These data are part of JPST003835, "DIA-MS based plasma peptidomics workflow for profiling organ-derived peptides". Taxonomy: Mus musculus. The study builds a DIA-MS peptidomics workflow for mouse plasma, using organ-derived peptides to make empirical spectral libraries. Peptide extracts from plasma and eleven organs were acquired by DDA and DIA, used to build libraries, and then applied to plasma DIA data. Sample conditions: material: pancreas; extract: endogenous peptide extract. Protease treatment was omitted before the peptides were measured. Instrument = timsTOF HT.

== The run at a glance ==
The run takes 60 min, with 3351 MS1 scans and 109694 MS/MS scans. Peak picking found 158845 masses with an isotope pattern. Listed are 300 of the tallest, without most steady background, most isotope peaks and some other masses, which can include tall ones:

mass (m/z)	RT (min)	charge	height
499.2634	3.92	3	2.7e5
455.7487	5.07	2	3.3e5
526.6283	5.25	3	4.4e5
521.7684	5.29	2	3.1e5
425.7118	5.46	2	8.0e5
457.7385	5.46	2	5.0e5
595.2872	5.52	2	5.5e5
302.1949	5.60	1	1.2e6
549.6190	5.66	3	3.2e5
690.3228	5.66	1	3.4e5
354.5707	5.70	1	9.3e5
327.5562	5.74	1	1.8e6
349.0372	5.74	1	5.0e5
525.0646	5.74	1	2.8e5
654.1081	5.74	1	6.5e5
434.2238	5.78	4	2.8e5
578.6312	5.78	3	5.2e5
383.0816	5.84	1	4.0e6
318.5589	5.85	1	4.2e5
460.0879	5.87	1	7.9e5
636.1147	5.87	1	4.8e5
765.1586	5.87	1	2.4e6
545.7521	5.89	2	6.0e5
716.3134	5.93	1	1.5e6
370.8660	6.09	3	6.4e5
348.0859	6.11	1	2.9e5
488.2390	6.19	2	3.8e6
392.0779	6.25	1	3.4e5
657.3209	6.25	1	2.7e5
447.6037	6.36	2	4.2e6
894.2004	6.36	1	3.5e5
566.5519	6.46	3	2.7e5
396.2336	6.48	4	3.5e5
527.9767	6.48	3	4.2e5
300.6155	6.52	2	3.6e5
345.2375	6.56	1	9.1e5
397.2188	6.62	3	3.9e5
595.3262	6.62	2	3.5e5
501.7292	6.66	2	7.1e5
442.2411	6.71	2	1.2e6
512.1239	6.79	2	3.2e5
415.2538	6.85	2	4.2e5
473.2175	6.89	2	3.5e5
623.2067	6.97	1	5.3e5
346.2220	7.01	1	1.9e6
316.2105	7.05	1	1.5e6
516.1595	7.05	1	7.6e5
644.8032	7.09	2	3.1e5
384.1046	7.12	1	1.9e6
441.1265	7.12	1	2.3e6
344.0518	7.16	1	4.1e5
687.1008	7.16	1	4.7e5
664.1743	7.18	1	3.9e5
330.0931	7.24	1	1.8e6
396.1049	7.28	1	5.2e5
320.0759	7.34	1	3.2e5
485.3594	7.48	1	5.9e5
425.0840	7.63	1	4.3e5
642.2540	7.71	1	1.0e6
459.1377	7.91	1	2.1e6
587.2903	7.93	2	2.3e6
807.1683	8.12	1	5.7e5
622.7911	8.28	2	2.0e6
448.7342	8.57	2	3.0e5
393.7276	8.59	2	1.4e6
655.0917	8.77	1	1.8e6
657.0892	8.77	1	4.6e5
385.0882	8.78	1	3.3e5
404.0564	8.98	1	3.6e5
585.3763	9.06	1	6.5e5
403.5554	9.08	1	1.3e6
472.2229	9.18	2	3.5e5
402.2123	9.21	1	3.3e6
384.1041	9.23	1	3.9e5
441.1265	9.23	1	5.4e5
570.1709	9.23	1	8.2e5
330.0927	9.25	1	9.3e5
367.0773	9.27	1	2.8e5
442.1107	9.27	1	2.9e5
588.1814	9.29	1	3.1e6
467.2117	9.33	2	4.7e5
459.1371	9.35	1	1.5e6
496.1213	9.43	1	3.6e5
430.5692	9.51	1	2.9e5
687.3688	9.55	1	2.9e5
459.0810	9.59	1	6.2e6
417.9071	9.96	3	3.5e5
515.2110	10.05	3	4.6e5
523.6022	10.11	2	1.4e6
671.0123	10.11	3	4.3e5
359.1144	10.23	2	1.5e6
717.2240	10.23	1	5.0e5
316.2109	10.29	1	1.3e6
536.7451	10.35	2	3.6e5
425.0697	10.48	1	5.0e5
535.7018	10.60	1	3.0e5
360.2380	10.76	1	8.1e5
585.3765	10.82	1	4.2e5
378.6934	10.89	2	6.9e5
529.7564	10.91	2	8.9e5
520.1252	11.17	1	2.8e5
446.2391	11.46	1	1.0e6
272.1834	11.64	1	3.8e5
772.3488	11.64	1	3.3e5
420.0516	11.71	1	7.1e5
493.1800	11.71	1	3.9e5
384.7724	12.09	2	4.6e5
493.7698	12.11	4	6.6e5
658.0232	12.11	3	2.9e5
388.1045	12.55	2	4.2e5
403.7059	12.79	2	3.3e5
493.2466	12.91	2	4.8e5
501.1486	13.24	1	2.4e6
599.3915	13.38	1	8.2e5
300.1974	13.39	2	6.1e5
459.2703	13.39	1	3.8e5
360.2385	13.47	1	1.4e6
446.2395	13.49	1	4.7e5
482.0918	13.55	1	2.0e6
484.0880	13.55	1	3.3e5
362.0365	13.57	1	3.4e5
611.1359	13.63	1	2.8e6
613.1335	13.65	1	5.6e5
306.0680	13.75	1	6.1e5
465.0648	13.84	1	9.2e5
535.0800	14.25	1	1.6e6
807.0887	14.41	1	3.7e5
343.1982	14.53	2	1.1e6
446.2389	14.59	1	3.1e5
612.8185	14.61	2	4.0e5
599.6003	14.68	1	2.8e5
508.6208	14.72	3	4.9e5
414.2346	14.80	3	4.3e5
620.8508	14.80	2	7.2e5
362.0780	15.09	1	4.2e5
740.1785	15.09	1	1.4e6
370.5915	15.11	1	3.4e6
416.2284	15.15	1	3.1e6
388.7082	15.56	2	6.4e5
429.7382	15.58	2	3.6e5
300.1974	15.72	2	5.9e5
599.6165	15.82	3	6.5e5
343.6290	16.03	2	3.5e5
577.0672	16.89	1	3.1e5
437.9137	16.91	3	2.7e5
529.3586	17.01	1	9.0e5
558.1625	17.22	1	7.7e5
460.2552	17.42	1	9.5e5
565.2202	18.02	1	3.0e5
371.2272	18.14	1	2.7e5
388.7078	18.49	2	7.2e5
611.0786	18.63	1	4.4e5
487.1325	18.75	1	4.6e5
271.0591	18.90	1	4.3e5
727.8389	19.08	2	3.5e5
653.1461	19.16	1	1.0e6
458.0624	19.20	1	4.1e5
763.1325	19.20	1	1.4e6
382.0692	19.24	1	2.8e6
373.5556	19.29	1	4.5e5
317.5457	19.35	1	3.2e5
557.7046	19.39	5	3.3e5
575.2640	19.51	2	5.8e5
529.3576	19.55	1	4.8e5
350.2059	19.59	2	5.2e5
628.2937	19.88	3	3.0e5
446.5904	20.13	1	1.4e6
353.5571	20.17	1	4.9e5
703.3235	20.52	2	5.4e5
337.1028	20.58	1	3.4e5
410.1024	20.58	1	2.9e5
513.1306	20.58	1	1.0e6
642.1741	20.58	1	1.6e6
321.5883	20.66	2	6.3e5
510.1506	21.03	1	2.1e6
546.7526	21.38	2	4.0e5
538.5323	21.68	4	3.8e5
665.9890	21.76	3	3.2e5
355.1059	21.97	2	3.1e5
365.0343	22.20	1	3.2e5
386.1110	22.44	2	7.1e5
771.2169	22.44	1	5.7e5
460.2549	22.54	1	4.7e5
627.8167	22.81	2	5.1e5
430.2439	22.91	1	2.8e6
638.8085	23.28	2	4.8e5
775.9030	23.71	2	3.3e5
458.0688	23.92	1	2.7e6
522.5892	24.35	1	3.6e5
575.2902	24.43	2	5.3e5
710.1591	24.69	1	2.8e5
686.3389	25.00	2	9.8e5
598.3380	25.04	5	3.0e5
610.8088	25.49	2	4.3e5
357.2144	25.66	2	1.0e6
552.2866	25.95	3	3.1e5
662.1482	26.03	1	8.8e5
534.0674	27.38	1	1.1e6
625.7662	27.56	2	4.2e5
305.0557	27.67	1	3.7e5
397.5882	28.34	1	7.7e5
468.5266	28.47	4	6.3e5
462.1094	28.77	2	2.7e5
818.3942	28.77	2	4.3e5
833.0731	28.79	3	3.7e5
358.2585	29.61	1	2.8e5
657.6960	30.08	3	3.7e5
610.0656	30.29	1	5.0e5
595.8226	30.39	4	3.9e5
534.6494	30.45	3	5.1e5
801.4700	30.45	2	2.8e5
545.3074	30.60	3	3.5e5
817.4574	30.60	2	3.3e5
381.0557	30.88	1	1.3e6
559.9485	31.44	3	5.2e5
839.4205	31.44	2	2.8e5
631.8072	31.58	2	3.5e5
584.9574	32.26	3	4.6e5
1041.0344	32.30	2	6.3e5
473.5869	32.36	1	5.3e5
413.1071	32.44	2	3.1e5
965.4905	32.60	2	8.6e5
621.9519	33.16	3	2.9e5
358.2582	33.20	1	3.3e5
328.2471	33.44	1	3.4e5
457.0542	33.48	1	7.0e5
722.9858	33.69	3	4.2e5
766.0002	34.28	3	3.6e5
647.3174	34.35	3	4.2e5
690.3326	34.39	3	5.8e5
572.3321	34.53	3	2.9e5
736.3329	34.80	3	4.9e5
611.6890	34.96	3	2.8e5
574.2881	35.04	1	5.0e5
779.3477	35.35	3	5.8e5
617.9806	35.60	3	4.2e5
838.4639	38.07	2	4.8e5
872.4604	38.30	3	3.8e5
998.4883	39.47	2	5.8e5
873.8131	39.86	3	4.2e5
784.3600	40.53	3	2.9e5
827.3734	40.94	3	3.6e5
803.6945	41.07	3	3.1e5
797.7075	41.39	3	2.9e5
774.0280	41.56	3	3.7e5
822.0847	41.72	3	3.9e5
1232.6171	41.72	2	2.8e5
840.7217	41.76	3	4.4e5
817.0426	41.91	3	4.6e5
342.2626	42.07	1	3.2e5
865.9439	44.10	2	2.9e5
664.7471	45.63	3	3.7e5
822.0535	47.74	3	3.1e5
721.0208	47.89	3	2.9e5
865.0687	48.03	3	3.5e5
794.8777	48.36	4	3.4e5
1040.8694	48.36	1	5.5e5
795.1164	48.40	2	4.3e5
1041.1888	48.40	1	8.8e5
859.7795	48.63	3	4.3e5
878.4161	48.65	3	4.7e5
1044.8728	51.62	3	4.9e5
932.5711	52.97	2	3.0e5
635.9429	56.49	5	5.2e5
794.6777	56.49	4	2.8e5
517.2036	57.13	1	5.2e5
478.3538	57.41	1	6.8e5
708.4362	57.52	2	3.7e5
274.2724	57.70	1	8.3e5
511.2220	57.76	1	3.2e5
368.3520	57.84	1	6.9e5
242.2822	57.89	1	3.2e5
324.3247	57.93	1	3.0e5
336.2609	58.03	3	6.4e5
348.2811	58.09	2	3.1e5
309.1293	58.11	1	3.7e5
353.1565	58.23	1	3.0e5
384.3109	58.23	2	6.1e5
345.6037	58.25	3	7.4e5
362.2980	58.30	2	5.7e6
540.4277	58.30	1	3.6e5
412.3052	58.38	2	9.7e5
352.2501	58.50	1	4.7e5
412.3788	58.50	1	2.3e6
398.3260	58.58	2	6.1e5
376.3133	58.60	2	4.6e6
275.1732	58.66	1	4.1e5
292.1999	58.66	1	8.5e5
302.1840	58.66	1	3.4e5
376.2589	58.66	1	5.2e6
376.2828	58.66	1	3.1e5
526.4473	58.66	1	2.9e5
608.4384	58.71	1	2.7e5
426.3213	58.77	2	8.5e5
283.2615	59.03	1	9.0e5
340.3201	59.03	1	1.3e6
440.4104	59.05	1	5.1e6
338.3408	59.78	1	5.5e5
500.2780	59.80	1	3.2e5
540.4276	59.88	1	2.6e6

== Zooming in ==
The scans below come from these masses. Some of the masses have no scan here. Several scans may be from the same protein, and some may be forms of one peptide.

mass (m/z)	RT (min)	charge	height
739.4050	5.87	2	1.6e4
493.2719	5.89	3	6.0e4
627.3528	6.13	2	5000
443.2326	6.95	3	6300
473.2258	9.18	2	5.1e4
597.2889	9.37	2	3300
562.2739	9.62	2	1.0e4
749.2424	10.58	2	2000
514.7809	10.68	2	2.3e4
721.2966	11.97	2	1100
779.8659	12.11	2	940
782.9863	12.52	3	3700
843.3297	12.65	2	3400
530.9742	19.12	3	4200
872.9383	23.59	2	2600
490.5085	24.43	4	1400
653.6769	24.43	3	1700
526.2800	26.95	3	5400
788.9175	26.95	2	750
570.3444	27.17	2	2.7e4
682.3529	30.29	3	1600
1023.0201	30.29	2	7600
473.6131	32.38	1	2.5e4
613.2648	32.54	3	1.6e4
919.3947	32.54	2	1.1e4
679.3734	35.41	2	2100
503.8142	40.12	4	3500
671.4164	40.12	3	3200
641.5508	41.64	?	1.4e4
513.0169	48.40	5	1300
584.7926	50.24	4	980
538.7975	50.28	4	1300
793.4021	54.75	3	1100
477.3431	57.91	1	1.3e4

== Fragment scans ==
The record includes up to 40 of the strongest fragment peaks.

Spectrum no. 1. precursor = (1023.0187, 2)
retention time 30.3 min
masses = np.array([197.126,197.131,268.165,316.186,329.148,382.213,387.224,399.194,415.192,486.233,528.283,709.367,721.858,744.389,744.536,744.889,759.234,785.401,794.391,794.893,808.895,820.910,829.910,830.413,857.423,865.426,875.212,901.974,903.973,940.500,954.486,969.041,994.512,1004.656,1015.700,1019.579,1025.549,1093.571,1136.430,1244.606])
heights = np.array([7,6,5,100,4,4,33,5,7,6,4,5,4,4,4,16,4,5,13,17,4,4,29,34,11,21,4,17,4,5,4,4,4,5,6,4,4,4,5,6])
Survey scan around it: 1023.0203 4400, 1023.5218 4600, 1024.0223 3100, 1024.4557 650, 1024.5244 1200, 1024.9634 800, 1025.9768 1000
What it could be:
1. [+42.0106]-AEPSGSPVHVQLSQQAAPVT (confidence 0.90)
From: STE20/SPS1-related proline-alanine-rich protein kinase (Stk39, Q9Z1W9)
Fragment ions: 316.186: y3; 830.413: b16^2+i; 387.224: y4; 829.910: b16^2; 865.426: b17^2; 901.974: y18^2; 794.893: b15^2+i; 794.391: b15^2; 415.192: internal SQQA; 268.165: internal APV; 954.486: b19-H2O^2; 329.148: internal PSGS; 820.910: b16-H2O^2

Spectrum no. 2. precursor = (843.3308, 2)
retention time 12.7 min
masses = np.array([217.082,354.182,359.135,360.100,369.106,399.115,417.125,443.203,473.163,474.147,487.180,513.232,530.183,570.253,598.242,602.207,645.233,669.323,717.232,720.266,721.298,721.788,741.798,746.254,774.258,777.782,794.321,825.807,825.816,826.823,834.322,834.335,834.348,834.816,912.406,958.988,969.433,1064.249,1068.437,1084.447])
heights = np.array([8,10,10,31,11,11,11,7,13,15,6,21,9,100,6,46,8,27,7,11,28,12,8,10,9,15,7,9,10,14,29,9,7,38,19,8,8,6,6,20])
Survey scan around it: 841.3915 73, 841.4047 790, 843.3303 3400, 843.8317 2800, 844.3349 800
What it could be:
1. DEDGGQDGDQVGHEDL (confidence 0.99)
From: Proenkephalin-B (Pdyn, O35417)
Fragment ions: 570.253: y5; 602.207: b6; 834.816: p-NH3^2; 360.100: b3; 834.322: p-H2O^2; 721.298: y14^2; 669.323: y6; 513.232: y4; 1084.447: y10; 912.406: y8; 474.147: b5; 777.782: b15^2; 399.115: b4-H2O; 417.125: b4; 720.266: b14^2; 774.258: b8; 969.433: y9; 217.082: a2; 717.232: b7; 598.242: y11-NH3^2

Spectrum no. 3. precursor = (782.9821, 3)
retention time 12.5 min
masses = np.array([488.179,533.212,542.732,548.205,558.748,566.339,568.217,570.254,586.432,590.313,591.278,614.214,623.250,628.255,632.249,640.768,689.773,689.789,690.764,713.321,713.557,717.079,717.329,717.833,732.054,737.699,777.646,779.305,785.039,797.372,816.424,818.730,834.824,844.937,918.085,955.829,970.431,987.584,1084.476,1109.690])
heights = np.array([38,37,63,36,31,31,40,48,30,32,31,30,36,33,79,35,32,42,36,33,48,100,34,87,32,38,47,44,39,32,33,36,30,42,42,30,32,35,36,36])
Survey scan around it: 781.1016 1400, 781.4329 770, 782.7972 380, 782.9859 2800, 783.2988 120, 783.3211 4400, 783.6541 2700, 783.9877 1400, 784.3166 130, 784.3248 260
What it could be:
1. SSEMARDEDGGQDGDQVGHEDL (confidence 0.60)
From: Proenkephalin-B (Pdyn, O35417), if the peptide is right
Fragment ions: 632.249: b12^2; 542.732: y10^2; 570.254: y5; 568.217: b11^2; 488.179: b5-H2O; 623.250: b12-H2O^2; 689.773: b13^2; 797.372: y7; 834.824: y16-NH3^2

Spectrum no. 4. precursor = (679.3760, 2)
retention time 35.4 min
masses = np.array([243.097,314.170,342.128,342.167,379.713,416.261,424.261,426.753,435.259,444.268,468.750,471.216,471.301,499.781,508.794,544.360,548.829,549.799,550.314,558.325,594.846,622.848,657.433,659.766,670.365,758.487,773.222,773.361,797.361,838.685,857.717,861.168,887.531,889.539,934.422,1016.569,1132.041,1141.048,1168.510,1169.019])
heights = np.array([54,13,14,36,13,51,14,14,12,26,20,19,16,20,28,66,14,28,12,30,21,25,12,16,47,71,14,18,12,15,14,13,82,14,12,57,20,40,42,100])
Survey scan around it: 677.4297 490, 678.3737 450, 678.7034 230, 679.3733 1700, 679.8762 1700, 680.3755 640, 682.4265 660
What it could be:
1. [+42.0106]-AEVEETLKRLQ (confidence 0.90)
From: Dynein light chain roadblock-type 1 (Dynlrb1, P62627)
Fragment ions: 887.531: y7; 758.487: y6; 544.360: y4; 1016.569: y8; 243.097: b2; 416.261: y3; 670.365: p-H2O^2; 342.167: b3; 558.325: y9^2; 549.799: b9^2; 508.794: y8^2; 444.268: y7^2; 622.848: y10^2; 499.781: y8-H2O^2; 471.216: b4; 314.170: a3; 657.433: y5; 435.259: y7-H2O^2

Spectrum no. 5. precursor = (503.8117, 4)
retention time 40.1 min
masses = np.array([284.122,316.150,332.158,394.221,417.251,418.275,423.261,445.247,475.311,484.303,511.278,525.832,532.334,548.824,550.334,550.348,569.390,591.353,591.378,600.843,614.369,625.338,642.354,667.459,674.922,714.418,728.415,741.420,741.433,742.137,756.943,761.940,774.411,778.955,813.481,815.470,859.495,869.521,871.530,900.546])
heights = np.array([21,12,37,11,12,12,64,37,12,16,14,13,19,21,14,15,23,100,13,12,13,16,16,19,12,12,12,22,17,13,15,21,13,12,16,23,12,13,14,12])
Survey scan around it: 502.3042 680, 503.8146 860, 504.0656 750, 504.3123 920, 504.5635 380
What it could be:
1. VLDSVARIVKVQLPAYLK (confidence 0.60)
From: CDGSH iron-sulfur domain-containing protein 2 (Cisd2, Q9CQB5), if the peptide is right
Fragment ions: 591.353: y5; 423.261: y3; 445.247: internal LPAY; 332.158: internal PAY; 815.470: y7-NH3; 741.420: b7; 532.334: b10-H2O^2; 900.546: y16^2; 316.150: internal LDS

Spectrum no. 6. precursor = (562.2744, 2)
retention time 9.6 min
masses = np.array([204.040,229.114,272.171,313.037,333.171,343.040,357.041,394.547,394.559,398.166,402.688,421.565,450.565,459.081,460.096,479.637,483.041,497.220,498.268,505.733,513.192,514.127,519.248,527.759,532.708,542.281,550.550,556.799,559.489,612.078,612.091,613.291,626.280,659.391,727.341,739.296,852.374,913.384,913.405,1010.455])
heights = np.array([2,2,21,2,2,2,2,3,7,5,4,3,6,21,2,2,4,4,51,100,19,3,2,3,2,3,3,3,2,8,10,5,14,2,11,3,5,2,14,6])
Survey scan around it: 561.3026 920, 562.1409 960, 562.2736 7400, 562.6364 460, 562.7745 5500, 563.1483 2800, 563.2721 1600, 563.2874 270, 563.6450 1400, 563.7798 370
What it could be:
1. LPGENDPEPR (confidence 0.99)
From: Receptor-type tyrosine-protein phosphatase N2 (Ptprn2, P80560)
Fragment ions: 505.733: y9^2; 498.268: y4; 272.171: y2; 513.192: internal PGEND; 626.280: b6; 913.405: y8; 727.341: y6; 1010.455: y9; 613.291: y5; 852.374: b8; 398.166: internal PGEN; 497.220: y9-NH3^2

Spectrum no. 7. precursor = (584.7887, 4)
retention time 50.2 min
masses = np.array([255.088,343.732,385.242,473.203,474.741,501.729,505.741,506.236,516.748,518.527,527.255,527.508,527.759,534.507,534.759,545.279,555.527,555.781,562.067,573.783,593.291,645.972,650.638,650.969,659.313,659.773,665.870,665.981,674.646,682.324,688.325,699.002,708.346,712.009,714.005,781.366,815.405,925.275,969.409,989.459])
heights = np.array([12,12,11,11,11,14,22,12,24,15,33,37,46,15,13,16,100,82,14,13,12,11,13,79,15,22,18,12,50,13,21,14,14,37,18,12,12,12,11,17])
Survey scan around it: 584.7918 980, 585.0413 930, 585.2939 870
What it could be: unassigned

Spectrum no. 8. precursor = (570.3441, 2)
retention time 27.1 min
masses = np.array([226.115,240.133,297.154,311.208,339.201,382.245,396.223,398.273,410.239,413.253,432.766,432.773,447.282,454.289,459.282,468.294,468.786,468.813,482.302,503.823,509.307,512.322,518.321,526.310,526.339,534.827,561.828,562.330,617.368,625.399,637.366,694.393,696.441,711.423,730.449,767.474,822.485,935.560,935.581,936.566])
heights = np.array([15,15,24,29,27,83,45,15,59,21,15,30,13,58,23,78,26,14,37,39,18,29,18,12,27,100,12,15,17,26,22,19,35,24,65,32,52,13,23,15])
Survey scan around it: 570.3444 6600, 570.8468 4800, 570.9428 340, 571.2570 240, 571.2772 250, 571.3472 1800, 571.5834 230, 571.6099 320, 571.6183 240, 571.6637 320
What it could be:
1. APAGILNGKLVS (confidence 0.99)
From: C-1-tetrahydrofolate synthase, cytoplasmic (Mthfd1, Q922D8)
Fragment ions: 534.827: y11^2; 382.245: a5; 468.294: b10^2; 730.449: y7; 410.239: b5; 822.485: b9; 339.201: internal PAGI; 297.154: b4; 459.282: b10-H2O^2; 637.366: b7; 413.253: internal LNGK; 694.393: b8; 509.307: b11-NH3^2; 617.368: y6; 936.566: b10+i; 562.330: p-NH3^2+i; 240.133: b3; 935.560: b10; 526.310: y11-NH3^2; 561.828: p-NH3^2

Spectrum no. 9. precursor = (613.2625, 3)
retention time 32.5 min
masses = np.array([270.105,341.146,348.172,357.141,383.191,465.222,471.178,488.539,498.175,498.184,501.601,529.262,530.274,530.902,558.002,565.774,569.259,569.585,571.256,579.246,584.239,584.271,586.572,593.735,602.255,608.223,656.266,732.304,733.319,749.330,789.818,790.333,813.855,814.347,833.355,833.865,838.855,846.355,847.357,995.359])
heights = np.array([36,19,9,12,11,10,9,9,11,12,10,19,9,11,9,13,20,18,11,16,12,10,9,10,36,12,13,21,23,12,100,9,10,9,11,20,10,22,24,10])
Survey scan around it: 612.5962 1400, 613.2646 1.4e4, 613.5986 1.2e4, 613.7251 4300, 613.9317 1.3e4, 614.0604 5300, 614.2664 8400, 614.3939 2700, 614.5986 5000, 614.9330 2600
What it could be:
1. NPERSM[+15.9949]NFPNGEGASSQ (confidence 0.90)
From: Serine protease inhibitor A3G (Serpina3g, Q5I2A0)
Fragment ions: 602.255: b10^2; 847.357: y9+i; 846.355: y9; 341.146: b3; 749.330: y14^2; 813.855: y15^2; 584.271: b5

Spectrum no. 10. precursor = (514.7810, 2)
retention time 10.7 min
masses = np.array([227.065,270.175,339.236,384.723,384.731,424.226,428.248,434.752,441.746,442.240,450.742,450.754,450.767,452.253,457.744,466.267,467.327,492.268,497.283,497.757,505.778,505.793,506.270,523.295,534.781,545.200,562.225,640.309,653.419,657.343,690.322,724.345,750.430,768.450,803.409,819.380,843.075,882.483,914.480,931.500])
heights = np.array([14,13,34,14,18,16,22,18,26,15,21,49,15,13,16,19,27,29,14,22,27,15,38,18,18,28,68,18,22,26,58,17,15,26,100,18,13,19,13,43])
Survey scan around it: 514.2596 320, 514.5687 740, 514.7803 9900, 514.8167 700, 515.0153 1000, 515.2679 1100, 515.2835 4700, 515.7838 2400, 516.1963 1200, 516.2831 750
What it could be:
1. PKLKWDNQ (confidence 0.99)
From: Proenkephalin-B (Pdyn, O35417)
Fragment ions: 803.409: y6; 562.225: y4; 690.322: y5; 931.500: y7; 506.270: p-NH3^2; 339.236: b3; 545.200: y4-NH3; 505.778: p-H2O^2; 467.327: b4; 441.746: b7^2; 768.450: b6; 653.419: b5; 882.483: b7; 457.744: y7-NH3^2; 750.430: b6-H2O; 384.723: b6^2; 914.480: y7-NH3

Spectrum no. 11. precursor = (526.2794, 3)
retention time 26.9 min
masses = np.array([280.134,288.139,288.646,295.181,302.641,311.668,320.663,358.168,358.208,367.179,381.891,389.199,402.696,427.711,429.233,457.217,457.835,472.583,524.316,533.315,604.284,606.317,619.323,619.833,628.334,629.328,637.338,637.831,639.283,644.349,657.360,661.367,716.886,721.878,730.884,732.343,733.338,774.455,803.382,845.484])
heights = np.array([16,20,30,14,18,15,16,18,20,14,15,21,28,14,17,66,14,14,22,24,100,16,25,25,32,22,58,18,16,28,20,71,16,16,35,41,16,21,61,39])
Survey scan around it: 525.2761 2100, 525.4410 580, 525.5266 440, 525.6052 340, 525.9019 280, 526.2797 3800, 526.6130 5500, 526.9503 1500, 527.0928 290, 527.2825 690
What it could be:
1. GRQDFQALQKTWV (confidence 0.99)
From: Keratinocyte-associated protein 3 (Krtcap3, Q8K177) (or a close relative)
Fragment ions: 604.284: b5; 661.367: y5; 457.217: b4; 803.382: b7; 637.338: b11^2; 732.343: b6; 845.484: y7; 628.334: b11-H2O^2; 644.349: y5-NH3; 533.315: y4; 774.455: y6; 358.208: internal QKT; 358.168: b6-NH3^2

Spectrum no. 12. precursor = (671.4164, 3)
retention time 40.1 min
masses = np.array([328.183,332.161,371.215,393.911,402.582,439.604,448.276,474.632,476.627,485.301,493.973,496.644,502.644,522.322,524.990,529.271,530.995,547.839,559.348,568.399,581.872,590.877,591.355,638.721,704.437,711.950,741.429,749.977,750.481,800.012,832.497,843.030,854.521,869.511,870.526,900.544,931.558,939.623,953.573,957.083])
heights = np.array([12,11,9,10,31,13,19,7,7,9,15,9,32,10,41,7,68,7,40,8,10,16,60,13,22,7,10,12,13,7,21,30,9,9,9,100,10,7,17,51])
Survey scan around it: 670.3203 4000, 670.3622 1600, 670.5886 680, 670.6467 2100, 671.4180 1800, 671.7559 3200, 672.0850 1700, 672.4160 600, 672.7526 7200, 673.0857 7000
What it could be:
1. VLDSVARIVKVQLPAYLK (confidence 0.99)
From: CDGSH iron-sulfur domain-containing protein 2 (Cisd2, Q9CQB5)
Fragment ions: 900.544: y16^2; 591.355: y5; 957.083: y17^2; 843.030: y15^2; 704.437: y6; 832.497: y7; 953.573: b9; 590.877: b11^2; 750.481: y13^2+i; 749.977: y13^2; 328.183: b3; 332.161: internal PAY; 581.872: b11-H2O^2; 931.558: y8; 741.429: b7; 371.215: b7^2; 854.521: b8

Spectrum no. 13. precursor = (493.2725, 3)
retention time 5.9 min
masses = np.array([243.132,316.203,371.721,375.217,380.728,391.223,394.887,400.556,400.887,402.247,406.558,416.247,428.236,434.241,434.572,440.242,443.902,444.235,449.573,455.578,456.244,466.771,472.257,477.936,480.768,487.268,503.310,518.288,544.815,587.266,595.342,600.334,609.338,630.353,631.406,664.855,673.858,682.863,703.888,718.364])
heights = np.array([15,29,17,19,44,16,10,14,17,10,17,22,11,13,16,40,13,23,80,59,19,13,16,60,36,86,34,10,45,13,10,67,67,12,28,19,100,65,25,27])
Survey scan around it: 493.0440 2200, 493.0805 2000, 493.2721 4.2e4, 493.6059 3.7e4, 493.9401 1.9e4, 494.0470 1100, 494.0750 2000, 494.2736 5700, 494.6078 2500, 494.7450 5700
What it could be:
1. AFRKKEAEKEEL (confidence 0.99)
From: Endoplasmic reticulum resident protein 29 (Erp29, P57759)
Fragment ions: 673.858: b11^2; 487.268: p-H2O^3; 609.338: b10^2; 600.334: b10-H2O^2; 544.815: b9^2; 380.728: b6^2; 480.768: b8^2; 503.310: b4; 316.203: b5^2; 631.406: b5; 718.364: y6; 703.888: y11^2; 416.247: b7^2; 375.217: b3; 664.855: b11-H2O^2; 371.721: b6-H2O^2; 472.257: b8-NH3^2; 243.132: y2-H2O; 630.353: y10^2; 518.288: y4

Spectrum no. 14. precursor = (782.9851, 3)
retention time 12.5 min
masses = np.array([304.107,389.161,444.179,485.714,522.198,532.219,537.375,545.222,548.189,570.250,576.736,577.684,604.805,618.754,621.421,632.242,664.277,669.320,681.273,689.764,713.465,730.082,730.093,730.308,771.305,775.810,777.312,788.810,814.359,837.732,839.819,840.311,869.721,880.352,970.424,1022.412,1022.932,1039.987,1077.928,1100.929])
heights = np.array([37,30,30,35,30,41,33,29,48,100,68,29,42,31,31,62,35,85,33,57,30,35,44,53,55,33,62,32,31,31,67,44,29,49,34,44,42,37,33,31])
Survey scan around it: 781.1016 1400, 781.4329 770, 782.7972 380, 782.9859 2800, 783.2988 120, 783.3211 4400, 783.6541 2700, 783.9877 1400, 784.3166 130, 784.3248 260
What it could be:
1. SSEMARDEDGGQDGDQVGHEDL (confidence 0.90)
From: Proenkephalin-B (Pdyn, O35417)
Fragment ions: 570.250: y5; 669.320: y6; 839.819: b16^2; 632.242: b12^2; 777.312: b7; 689.764: b13^2; 880.352: b17-H2O^2; 1022.412: y19^2; 1077.928: y20-H2O^2; 389.161: b7^2

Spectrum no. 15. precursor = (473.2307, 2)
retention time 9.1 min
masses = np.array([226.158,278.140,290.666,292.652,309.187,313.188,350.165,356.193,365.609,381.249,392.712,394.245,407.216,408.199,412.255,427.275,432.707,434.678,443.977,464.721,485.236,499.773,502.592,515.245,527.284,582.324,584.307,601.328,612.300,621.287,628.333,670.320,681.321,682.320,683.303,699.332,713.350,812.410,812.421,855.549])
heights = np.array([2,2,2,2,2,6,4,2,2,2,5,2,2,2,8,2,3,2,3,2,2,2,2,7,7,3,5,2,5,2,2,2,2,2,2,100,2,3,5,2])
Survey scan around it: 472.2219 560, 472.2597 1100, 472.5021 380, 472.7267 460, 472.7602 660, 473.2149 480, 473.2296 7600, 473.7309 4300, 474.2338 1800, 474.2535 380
What it could be:
1. SPKVDGDID (confidence 0.85)
From: Receptor-type tyrosine-protein phosphatase N2 (Ptprn2, P80560)
Fragment ions: 699.332: b7; 412.255: b4; 527.284: b5; 313.188: b3; 612.300: internal PKVDGD; 584.307: b6; 350.165: b7^2; 812.410: b8; 292.652: b6^2; 394.245: b4-H2O; 464.721: p-NH3^2; 681.321: b7-H2O

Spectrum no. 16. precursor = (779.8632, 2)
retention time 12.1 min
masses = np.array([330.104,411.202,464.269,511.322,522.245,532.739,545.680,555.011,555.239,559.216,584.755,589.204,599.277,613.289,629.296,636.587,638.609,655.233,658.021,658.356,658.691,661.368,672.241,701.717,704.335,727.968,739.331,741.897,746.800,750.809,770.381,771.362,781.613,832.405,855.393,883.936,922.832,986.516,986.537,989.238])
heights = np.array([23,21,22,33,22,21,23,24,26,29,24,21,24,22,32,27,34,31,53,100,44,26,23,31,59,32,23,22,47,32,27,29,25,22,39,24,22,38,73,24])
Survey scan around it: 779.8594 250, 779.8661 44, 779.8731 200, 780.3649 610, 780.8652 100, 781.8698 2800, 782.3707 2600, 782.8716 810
What it could be:
1. SQQTGPQQPQQFQG (confidence 0.60)
From: TFG protein (Tfg, Q9Z1A1), if the peptide is right
Fragment ions: 704.335: y6; 855.393: b8; 771.362: p-NH3^2; 599.277: b6; 832.405: y7

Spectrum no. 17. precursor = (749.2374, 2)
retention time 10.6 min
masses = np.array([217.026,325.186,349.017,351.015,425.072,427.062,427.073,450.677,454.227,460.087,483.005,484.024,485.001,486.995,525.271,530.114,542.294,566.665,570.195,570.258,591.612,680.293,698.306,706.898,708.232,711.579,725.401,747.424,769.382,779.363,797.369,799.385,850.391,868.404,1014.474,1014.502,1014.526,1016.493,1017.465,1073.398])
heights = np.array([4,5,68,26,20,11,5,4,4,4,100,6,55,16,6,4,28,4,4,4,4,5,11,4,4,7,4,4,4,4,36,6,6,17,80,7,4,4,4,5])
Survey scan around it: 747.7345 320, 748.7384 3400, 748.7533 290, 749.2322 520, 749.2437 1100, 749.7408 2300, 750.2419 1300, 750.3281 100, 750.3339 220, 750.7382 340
What it could be: no peptide assigned

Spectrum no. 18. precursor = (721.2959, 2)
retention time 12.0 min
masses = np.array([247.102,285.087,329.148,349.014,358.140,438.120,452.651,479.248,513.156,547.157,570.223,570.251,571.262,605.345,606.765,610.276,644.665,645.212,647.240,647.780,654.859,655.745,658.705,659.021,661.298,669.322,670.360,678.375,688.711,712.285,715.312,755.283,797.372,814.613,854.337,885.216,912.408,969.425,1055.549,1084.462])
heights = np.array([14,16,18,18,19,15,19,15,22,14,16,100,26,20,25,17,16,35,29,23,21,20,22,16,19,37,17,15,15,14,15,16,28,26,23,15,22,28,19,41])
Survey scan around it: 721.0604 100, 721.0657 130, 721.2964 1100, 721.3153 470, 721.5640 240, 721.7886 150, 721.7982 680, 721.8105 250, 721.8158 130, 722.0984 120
Compared with scan 2, this peptide measures about 244.07 Da lighter. The peaks in common include scan 2's y5, y6, y8, y9 and y10. Shifted by that mass, divided by the ion's charge: scan 2's b6 to 358.140 (b4 here), b15^2 to 655.745 (b13^2 here).
What it could be:
1. DGGQDGDQVGHEDL (confidence 0.99)
From: Proenkephalin-B (Pdyn, O35417)
Fragment ions: 570.251: y5; 1084.462: y10; 669.322: y6; 645.212: b7; 647.240: b13-NH3^2; 969.425: y9; 797.372: y7; 606.765: y11^2; 854.337: b9-H2O; 912.408: y8; 513.156: b6-NH3; 655.745: b13^2; 358.140: b4; 712.285: p-H2O^2

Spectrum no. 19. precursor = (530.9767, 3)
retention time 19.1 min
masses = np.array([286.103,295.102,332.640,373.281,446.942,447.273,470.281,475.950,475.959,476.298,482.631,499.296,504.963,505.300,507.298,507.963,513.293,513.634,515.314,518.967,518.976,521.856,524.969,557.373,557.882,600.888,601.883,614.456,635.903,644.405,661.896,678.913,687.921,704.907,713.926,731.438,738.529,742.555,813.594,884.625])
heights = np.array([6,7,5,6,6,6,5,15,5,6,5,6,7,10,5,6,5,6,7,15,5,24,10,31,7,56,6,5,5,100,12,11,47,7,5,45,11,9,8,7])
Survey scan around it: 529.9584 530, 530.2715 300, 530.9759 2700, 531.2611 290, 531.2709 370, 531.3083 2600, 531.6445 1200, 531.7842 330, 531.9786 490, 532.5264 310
What it could be: unknown

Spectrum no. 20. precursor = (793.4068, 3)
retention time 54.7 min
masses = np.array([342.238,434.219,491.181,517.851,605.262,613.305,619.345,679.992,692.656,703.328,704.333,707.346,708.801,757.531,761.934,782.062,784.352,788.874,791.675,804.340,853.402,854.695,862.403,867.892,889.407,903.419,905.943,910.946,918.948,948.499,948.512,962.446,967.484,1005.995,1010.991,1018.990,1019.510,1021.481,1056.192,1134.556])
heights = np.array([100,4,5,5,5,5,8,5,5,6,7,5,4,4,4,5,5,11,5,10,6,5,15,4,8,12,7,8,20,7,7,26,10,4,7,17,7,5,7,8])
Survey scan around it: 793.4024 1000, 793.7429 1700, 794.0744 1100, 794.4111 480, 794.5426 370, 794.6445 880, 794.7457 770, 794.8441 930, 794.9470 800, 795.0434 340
What it could be:
1. AEPYDDIVGETVEKTEFIPLL (confidence 0.60)
From: Microtubule-associated protein 4 (Map4, P27546), if the peptide is right
Fragment ions: 342.238: y3; 962.446: b17^2; 1018.990: b18^2; 903.419: b8; 804.340: b7; 703.328: internal PYDDIV; 491.181: internal PYDD

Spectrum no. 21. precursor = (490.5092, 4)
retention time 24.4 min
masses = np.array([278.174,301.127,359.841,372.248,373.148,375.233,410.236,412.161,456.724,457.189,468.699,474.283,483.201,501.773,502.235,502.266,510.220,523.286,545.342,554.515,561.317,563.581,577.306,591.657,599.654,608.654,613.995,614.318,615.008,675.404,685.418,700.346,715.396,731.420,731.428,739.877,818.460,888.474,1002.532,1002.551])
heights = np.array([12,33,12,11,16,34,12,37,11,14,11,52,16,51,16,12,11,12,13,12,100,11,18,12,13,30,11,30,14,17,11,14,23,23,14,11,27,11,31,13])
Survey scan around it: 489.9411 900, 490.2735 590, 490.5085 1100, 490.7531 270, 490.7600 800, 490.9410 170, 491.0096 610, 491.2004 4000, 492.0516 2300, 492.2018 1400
What it could be:
1. TQYHAVEKPSSGLSIRW (confidence 0.99)
From: Cytosolic iron-sulfur assembly component 3 (Ciao3, Q7TMW6)
Fragment ions: 561.317: y4; 474.283: y3; 501.773: y9^2; 1002.532: y9; 818.460: y7; 715.396: y13^2; 731.420: y6; 577.306: y15^3; 700.346: b6; 888.474: y8-NH3

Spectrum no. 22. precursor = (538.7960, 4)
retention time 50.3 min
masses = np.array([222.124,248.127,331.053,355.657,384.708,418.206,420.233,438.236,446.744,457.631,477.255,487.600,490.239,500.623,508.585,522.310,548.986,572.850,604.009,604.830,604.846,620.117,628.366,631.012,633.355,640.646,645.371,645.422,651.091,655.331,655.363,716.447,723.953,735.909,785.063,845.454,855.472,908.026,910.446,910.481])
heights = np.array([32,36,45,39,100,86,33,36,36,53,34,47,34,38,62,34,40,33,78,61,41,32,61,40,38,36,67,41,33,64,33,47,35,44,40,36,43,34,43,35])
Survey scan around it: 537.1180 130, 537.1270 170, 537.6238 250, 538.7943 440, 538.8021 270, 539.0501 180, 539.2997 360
What it could be:
1. DSKLLAKSTVQPFNYVTLQ (confidence 0.30)
From: Protein fem-1 homolog A-A (Fem1aa, Q9Z2G1) (or a close relative), if the peptide is right
Fragment ions: 628.366: b6; 522.310: b10^2

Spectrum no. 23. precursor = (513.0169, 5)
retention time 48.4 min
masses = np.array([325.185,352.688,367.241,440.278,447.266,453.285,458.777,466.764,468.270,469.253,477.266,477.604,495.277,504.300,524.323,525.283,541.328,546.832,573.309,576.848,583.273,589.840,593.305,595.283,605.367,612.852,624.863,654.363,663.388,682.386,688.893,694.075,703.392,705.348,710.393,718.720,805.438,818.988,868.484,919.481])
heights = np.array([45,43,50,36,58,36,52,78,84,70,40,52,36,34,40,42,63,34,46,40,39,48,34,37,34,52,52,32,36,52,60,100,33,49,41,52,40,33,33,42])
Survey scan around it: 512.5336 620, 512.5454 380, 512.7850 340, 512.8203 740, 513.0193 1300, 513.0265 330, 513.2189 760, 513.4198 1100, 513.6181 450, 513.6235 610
What it could be: none found

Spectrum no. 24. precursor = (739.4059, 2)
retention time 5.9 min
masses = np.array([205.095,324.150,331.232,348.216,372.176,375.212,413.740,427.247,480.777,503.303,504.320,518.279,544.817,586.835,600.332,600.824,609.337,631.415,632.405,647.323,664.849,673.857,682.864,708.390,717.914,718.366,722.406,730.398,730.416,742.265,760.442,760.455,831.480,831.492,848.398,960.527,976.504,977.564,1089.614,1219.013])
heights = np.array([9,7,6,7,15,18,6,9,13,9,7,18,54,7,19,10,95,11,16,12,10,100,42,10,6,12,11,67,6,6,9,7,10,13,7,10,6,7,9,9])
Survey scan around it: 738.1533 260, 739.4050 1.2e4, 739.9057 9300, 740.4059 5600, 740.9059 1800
The same neutral mass as scan 13, in a different charge state and at about the same time. Shared peaks include scan 13's b3, b4, b5, b9^2, b10^2, b11^2, y4 and y6.
What it could be:
1. AFRKKEAEKEEL (confidence 0.99)
From: Endoplasmic reticulum resident protein 29 (Erp29, P57759)
Fragment ions: 673.857: b11^2; 609.337: b10^2; 730.398: p-H2O^2; 544.817: b9^2; 600.332: b10-H2O^2; 375.212: b3; 518.279: y4; 372.176: y3-H2O; 647.323: y5; 718.366: y6; 631.415: b5; 960.527: b8; 600.824: b10-NH3^2; 664.849: b11-H2O^2; 831.480: b7; 760.442: b6; 503.303: b4

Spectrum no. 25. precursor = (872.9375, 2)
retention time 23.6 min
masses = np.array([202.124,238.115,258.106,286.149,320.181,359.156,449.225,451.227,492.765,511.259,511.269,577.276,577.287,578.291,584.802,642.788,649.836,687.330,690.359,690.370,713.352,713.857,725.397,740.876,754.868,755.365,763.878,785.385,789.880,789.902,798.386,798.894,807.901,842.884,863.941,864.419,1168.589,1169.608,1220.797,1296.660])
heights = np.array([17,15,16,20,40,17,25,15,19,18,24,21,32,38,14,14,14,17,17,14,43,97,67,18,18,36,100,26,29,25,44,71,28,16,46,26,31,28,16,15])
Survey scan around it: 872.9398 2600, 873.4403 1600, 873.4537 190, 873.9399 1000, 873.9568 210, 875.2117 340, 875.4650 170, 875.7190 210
What it could be:
1. REPQTLDSQIQETSI (confidence 0.99)
From: Microtubule-associated protein 4 (Map4, P27546)
Fragment ions: 763.878: b13^2; 798.894: b14-NH3^2; 725.397: b6; 863.941: p-H2O^2; 798.386: b14-H2O^2; 713.352: b12^2; 320.181: y3; 755.365: b13-NH3^2; 577.287: y5; 1168.589: b10; 864.419: p-NH3^2; 449.225: y4; 286.149: b2; 511.259: b4; 754.868: b13-H2O^2; 359.156: internal QET; 1296.660: b11; 690.370: y6; 584.802: b10^2

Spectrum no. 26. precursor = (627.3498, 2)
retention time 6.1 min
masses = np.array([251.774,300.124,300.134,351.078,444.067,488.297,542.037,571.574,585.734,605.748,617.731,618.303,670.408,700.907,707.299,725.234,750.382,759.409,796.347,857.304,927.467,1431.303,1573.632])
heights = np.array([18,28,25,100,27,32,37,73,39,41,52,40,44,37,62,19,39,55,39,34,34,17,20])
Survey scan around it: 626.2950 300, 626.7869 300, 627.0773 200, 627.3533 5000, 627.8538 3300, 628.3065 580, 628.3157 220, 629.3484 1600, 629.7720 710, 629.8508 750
What it could be: none found

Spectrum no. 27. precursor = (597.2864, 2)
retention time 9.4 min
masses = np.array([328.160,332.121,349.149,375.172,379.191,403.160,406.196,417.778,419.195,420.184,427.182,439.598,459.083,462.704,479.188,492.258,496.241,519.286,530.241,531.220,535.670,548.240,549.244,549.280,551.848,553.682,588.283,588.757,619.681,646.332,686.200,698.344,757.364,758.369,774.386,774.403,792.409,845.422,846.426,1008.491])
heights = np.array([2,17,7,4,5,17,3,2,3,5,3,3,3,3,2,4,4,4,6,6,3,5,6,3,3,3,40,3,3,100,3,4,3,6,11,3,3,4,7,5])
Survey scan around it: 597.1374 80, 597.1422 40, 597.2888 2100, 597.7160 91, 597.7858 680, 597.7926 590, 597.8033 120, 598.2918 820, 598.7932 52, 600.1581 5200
What it could be:
1. QGYAQPGPGYR (confidence 0.99)
From: TFG protein (Tfg, Q9Z1A1)
Fragment ions: 646.332: y6; 588.283: p-H2O^2; 403.160: b4-NH3; 332.121: b3-NH3; 774.386: y7; 349.149: b3; 531.220: b5-NH3; 530.241: b5-H2O; 379.191: y7-NH3^2; 420.184: b4; 548.240: b5; 1008.491: y9; 845.422: y8; 496.241: y9-NH3^2; 492.258: y4; 757.364: y7-NH3; 549.280: y5

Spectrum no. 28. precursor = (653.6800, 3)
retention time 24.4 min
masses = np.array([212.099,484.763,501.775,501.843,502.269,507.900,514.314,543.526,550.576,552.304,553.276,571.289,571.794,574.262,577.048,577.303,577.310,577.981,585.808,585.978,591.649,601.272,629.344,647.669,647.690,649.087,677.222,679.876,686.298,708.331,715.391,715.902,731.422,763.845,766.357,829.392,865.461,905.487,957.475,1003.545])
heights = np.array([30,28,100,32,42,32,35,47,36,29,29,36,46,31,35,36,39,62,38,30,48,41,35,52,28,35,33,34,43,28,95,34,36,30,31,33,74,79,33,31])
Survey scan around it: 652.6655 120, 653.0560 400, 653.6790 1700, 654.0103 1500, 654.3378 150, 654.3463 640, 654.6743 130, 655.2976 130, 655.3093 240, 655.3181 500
The same neutral mass as scan 21, at another charge and at about the same time. Recurring here: scan 21's y6, y9^2, y13^2 and y15^3.
What it could be:
1. TQYHAVEKPSSGLSIRW (confidence 0.90)
From: Cytosolic iron-sulfur assembly component 3 (Ciao3, Q7TMW6)
Fragment ions: 501.775: y9^2; 715.391: y13^2; 905.487: y8; 865.461: y15^2; 647.669: p-H2O^3; 571.794: b10^2+i; 601.272: b5; 577.310: y15^3; 571.289: b10^2; 731.422: y6; 679.876: y12^2; 829.392: b7; 957.475: b8; 212.099: b2-H2O

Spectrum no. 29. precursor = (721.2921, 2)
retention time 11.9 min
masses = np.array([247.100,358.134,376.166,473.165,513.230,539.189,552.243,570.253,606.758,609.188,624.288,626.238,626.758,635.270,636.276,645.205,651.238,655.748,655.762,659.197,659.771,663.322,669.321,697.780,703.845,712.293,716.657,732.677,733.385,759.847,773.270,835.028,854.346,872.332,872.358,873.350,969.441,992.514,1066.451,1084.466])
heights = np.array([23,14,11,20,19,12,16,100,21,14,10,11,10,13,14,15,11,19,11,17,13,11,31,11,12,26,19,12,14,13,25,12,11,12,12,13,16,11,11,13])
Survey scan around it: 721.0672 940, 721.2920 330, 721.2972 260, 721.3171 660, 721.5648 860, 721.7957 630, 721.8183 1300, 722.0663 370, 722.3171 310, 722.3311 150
The same precursor as scan 18 and at about the same time. The peaks in common include scan 18's b4, b7, b13^2, y5, y6, y9, y10 and y11^2.
What it could be:
1. DGGQDGDQVGHEDL (confidence 0.99)
From: Proenkephalin-B (Pdyn, O35417)
Fragment ions: 570.253: y5; 669.321: y6; 712.293: p-H2O^2; 773.270: b8; 606.758: y11^2; 473.165: b5; 513.230: y4; 655.748: b13^2; 969.441: y9; 552.243: y5-H2O; 645.205: b7; 358.134: b4; 635.270: y12^2; 1084.466: y10; 872.332: b9; 376.166: y3; 1066.451: y10-H2O; 626.758: y12-NH3^2

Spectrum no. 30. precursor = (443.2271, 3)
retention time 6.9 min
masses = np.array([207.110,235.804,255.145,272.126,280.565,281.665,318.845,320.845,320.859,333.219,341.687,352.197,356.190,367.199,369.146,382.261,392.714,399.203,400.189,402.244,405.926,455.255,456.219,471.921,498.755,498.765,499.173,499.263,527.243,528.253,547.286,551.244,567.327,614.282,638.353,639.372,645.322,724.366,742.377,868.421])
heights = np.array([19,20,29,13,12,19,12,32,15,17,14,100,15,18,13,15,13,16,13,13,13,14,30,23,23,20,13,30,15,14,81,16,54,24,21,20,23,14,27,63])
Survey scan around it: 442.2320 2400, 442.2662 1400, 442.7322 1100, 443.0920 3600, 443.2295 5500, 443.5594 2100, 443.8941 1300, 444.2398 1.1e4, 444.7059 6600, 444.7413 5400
What it could be:
1. SFPKDDASKPVH (confidence 0.99)
From: Large ribosomal subunit protein uL3 (Rpl3, P27659)
Fragment ions: 352.197: y3; 547.286: y10^2; 868.421: y8; 567.327: y5; 255.145: y2; 614.282: internal PKDDAS; 498.755: y9^2; 638.353: y6; 207.110: a2; 527.243: internal PKDDA; 528.253: b10-H2O^2

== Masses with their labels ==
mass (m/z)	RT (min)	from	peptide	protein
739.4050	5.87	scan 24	AFRKKEAEKEEL	Erp29
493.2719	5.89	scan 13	AFRKKEAEKEEL	Erp29
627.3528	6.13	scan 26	unlabelled	-
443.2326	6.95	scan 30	SFPKDDASKPVH	Rpl3
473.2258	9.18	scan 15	SPKVDGDID	Ptprn2
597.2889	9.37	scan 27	QGYAQPGPGYR	Tfg
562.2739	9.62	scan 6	LPGENDPEPR	Ptprn2
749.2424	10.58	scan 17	unlabelled	-
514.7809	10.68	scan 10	PKLKWDNQ	Pdyn
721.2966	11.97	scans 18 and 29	DGGQDGDQVGHEDL	Pdyn
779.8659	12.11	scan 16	SQQTGPQQPQQFQG (uncertain)	Tfg, if the peptide is right
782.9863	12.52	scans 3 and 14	SSEMARDEDGGQDGDQVGHEDL	Pdyn
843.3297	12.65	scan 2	DEDGGQDGDQVGHEDL	Pdyn
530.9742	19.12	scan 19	unlabelled	-
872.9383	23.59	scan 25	REPQTLDSQIQETSI	Map4
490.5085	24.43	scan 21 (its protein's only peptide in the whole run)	TQYHAVEKPSSGLSIRW	Ciao3 (rests on one peptide)
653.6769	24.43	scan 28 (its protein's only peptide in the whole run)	TQYHAVEKPSSGLSIRW	Ciao3 (rests on one peptide)
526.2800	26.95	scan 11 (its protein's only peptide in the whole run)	GRQDFQALQKTWV	Krtcap3 (or a close relative) (rests on one peptide)
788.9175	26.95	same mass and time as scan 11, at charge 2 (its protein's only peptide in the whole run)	GRQDFQALQKTWV	Krtcap3 (or a close relative) (rests on one peptide)
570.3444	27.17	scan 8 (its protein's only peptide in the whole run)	APAGILNGKLVS	Mthfd1 (rests on one peptide)
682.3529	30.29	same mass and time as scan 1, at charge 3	[+42.0106]-AEPSGSPVHVQLSQQAAPVT	Stk39
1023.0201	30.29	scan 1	[+42.0106]-AEPSGSPVHVQLSQQAAPVT	Stk39
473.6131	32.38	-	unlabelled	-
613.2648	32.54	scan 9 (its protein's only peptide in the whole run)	NPERSM[+15.9949]NFPNGEGASSQ	Serpina3g (rests on one peptide)
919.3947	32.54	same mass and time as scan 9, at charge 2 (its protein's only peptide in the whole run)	NPERSM[+15.9949]NFPNGEGASSQ	Serpina3g (rests on one peptide)
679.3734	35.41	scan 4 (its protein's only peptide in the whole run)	[+42.0106]-AEVEETLKRLQ	Dynlrb1 (rests on one peptide)
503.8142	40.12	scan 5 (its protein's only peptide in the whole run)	VLDSVARIVKVQLPAYLK (uncertain)	Cisd2, if the peptide is right (rests on one peptide)
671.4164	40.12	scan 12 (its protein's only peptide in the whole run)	VLDSVARIVKVQLPAYLK	Cisd2 (rests on one peptide)
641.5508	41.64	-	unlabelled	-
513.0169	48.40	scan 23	unlabelled	-
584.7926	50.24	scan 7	unlabelled	-
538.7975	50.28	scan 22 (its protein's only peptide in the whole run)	DSKLLAKSTVQPFNYVTLQ (only a guess)	Fem1aa (or a close relative), if the peptide is right (rests on one peptide)
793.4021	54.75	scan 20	AEPYDDIVGETVEKTEFIPLL (uncertain)	Map4, if the peptide is right
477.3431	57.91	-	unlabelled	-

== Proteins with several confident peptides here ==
- Scans 2, 10, 14, 18 and 29: 4 peptides of Proenkephalin-B (Pdyn, O35417). These scans cover residues 177-198 and 211-218 of its 248 residues. Scan 3 may belong here too.
- Scans 6 and 15: 2 peptides of Receptor-type tyrosine-protein phosphatase N2 (Ptprn2, P80560). These scans cover residues 226-234 and 250-259 of its 1001 residues.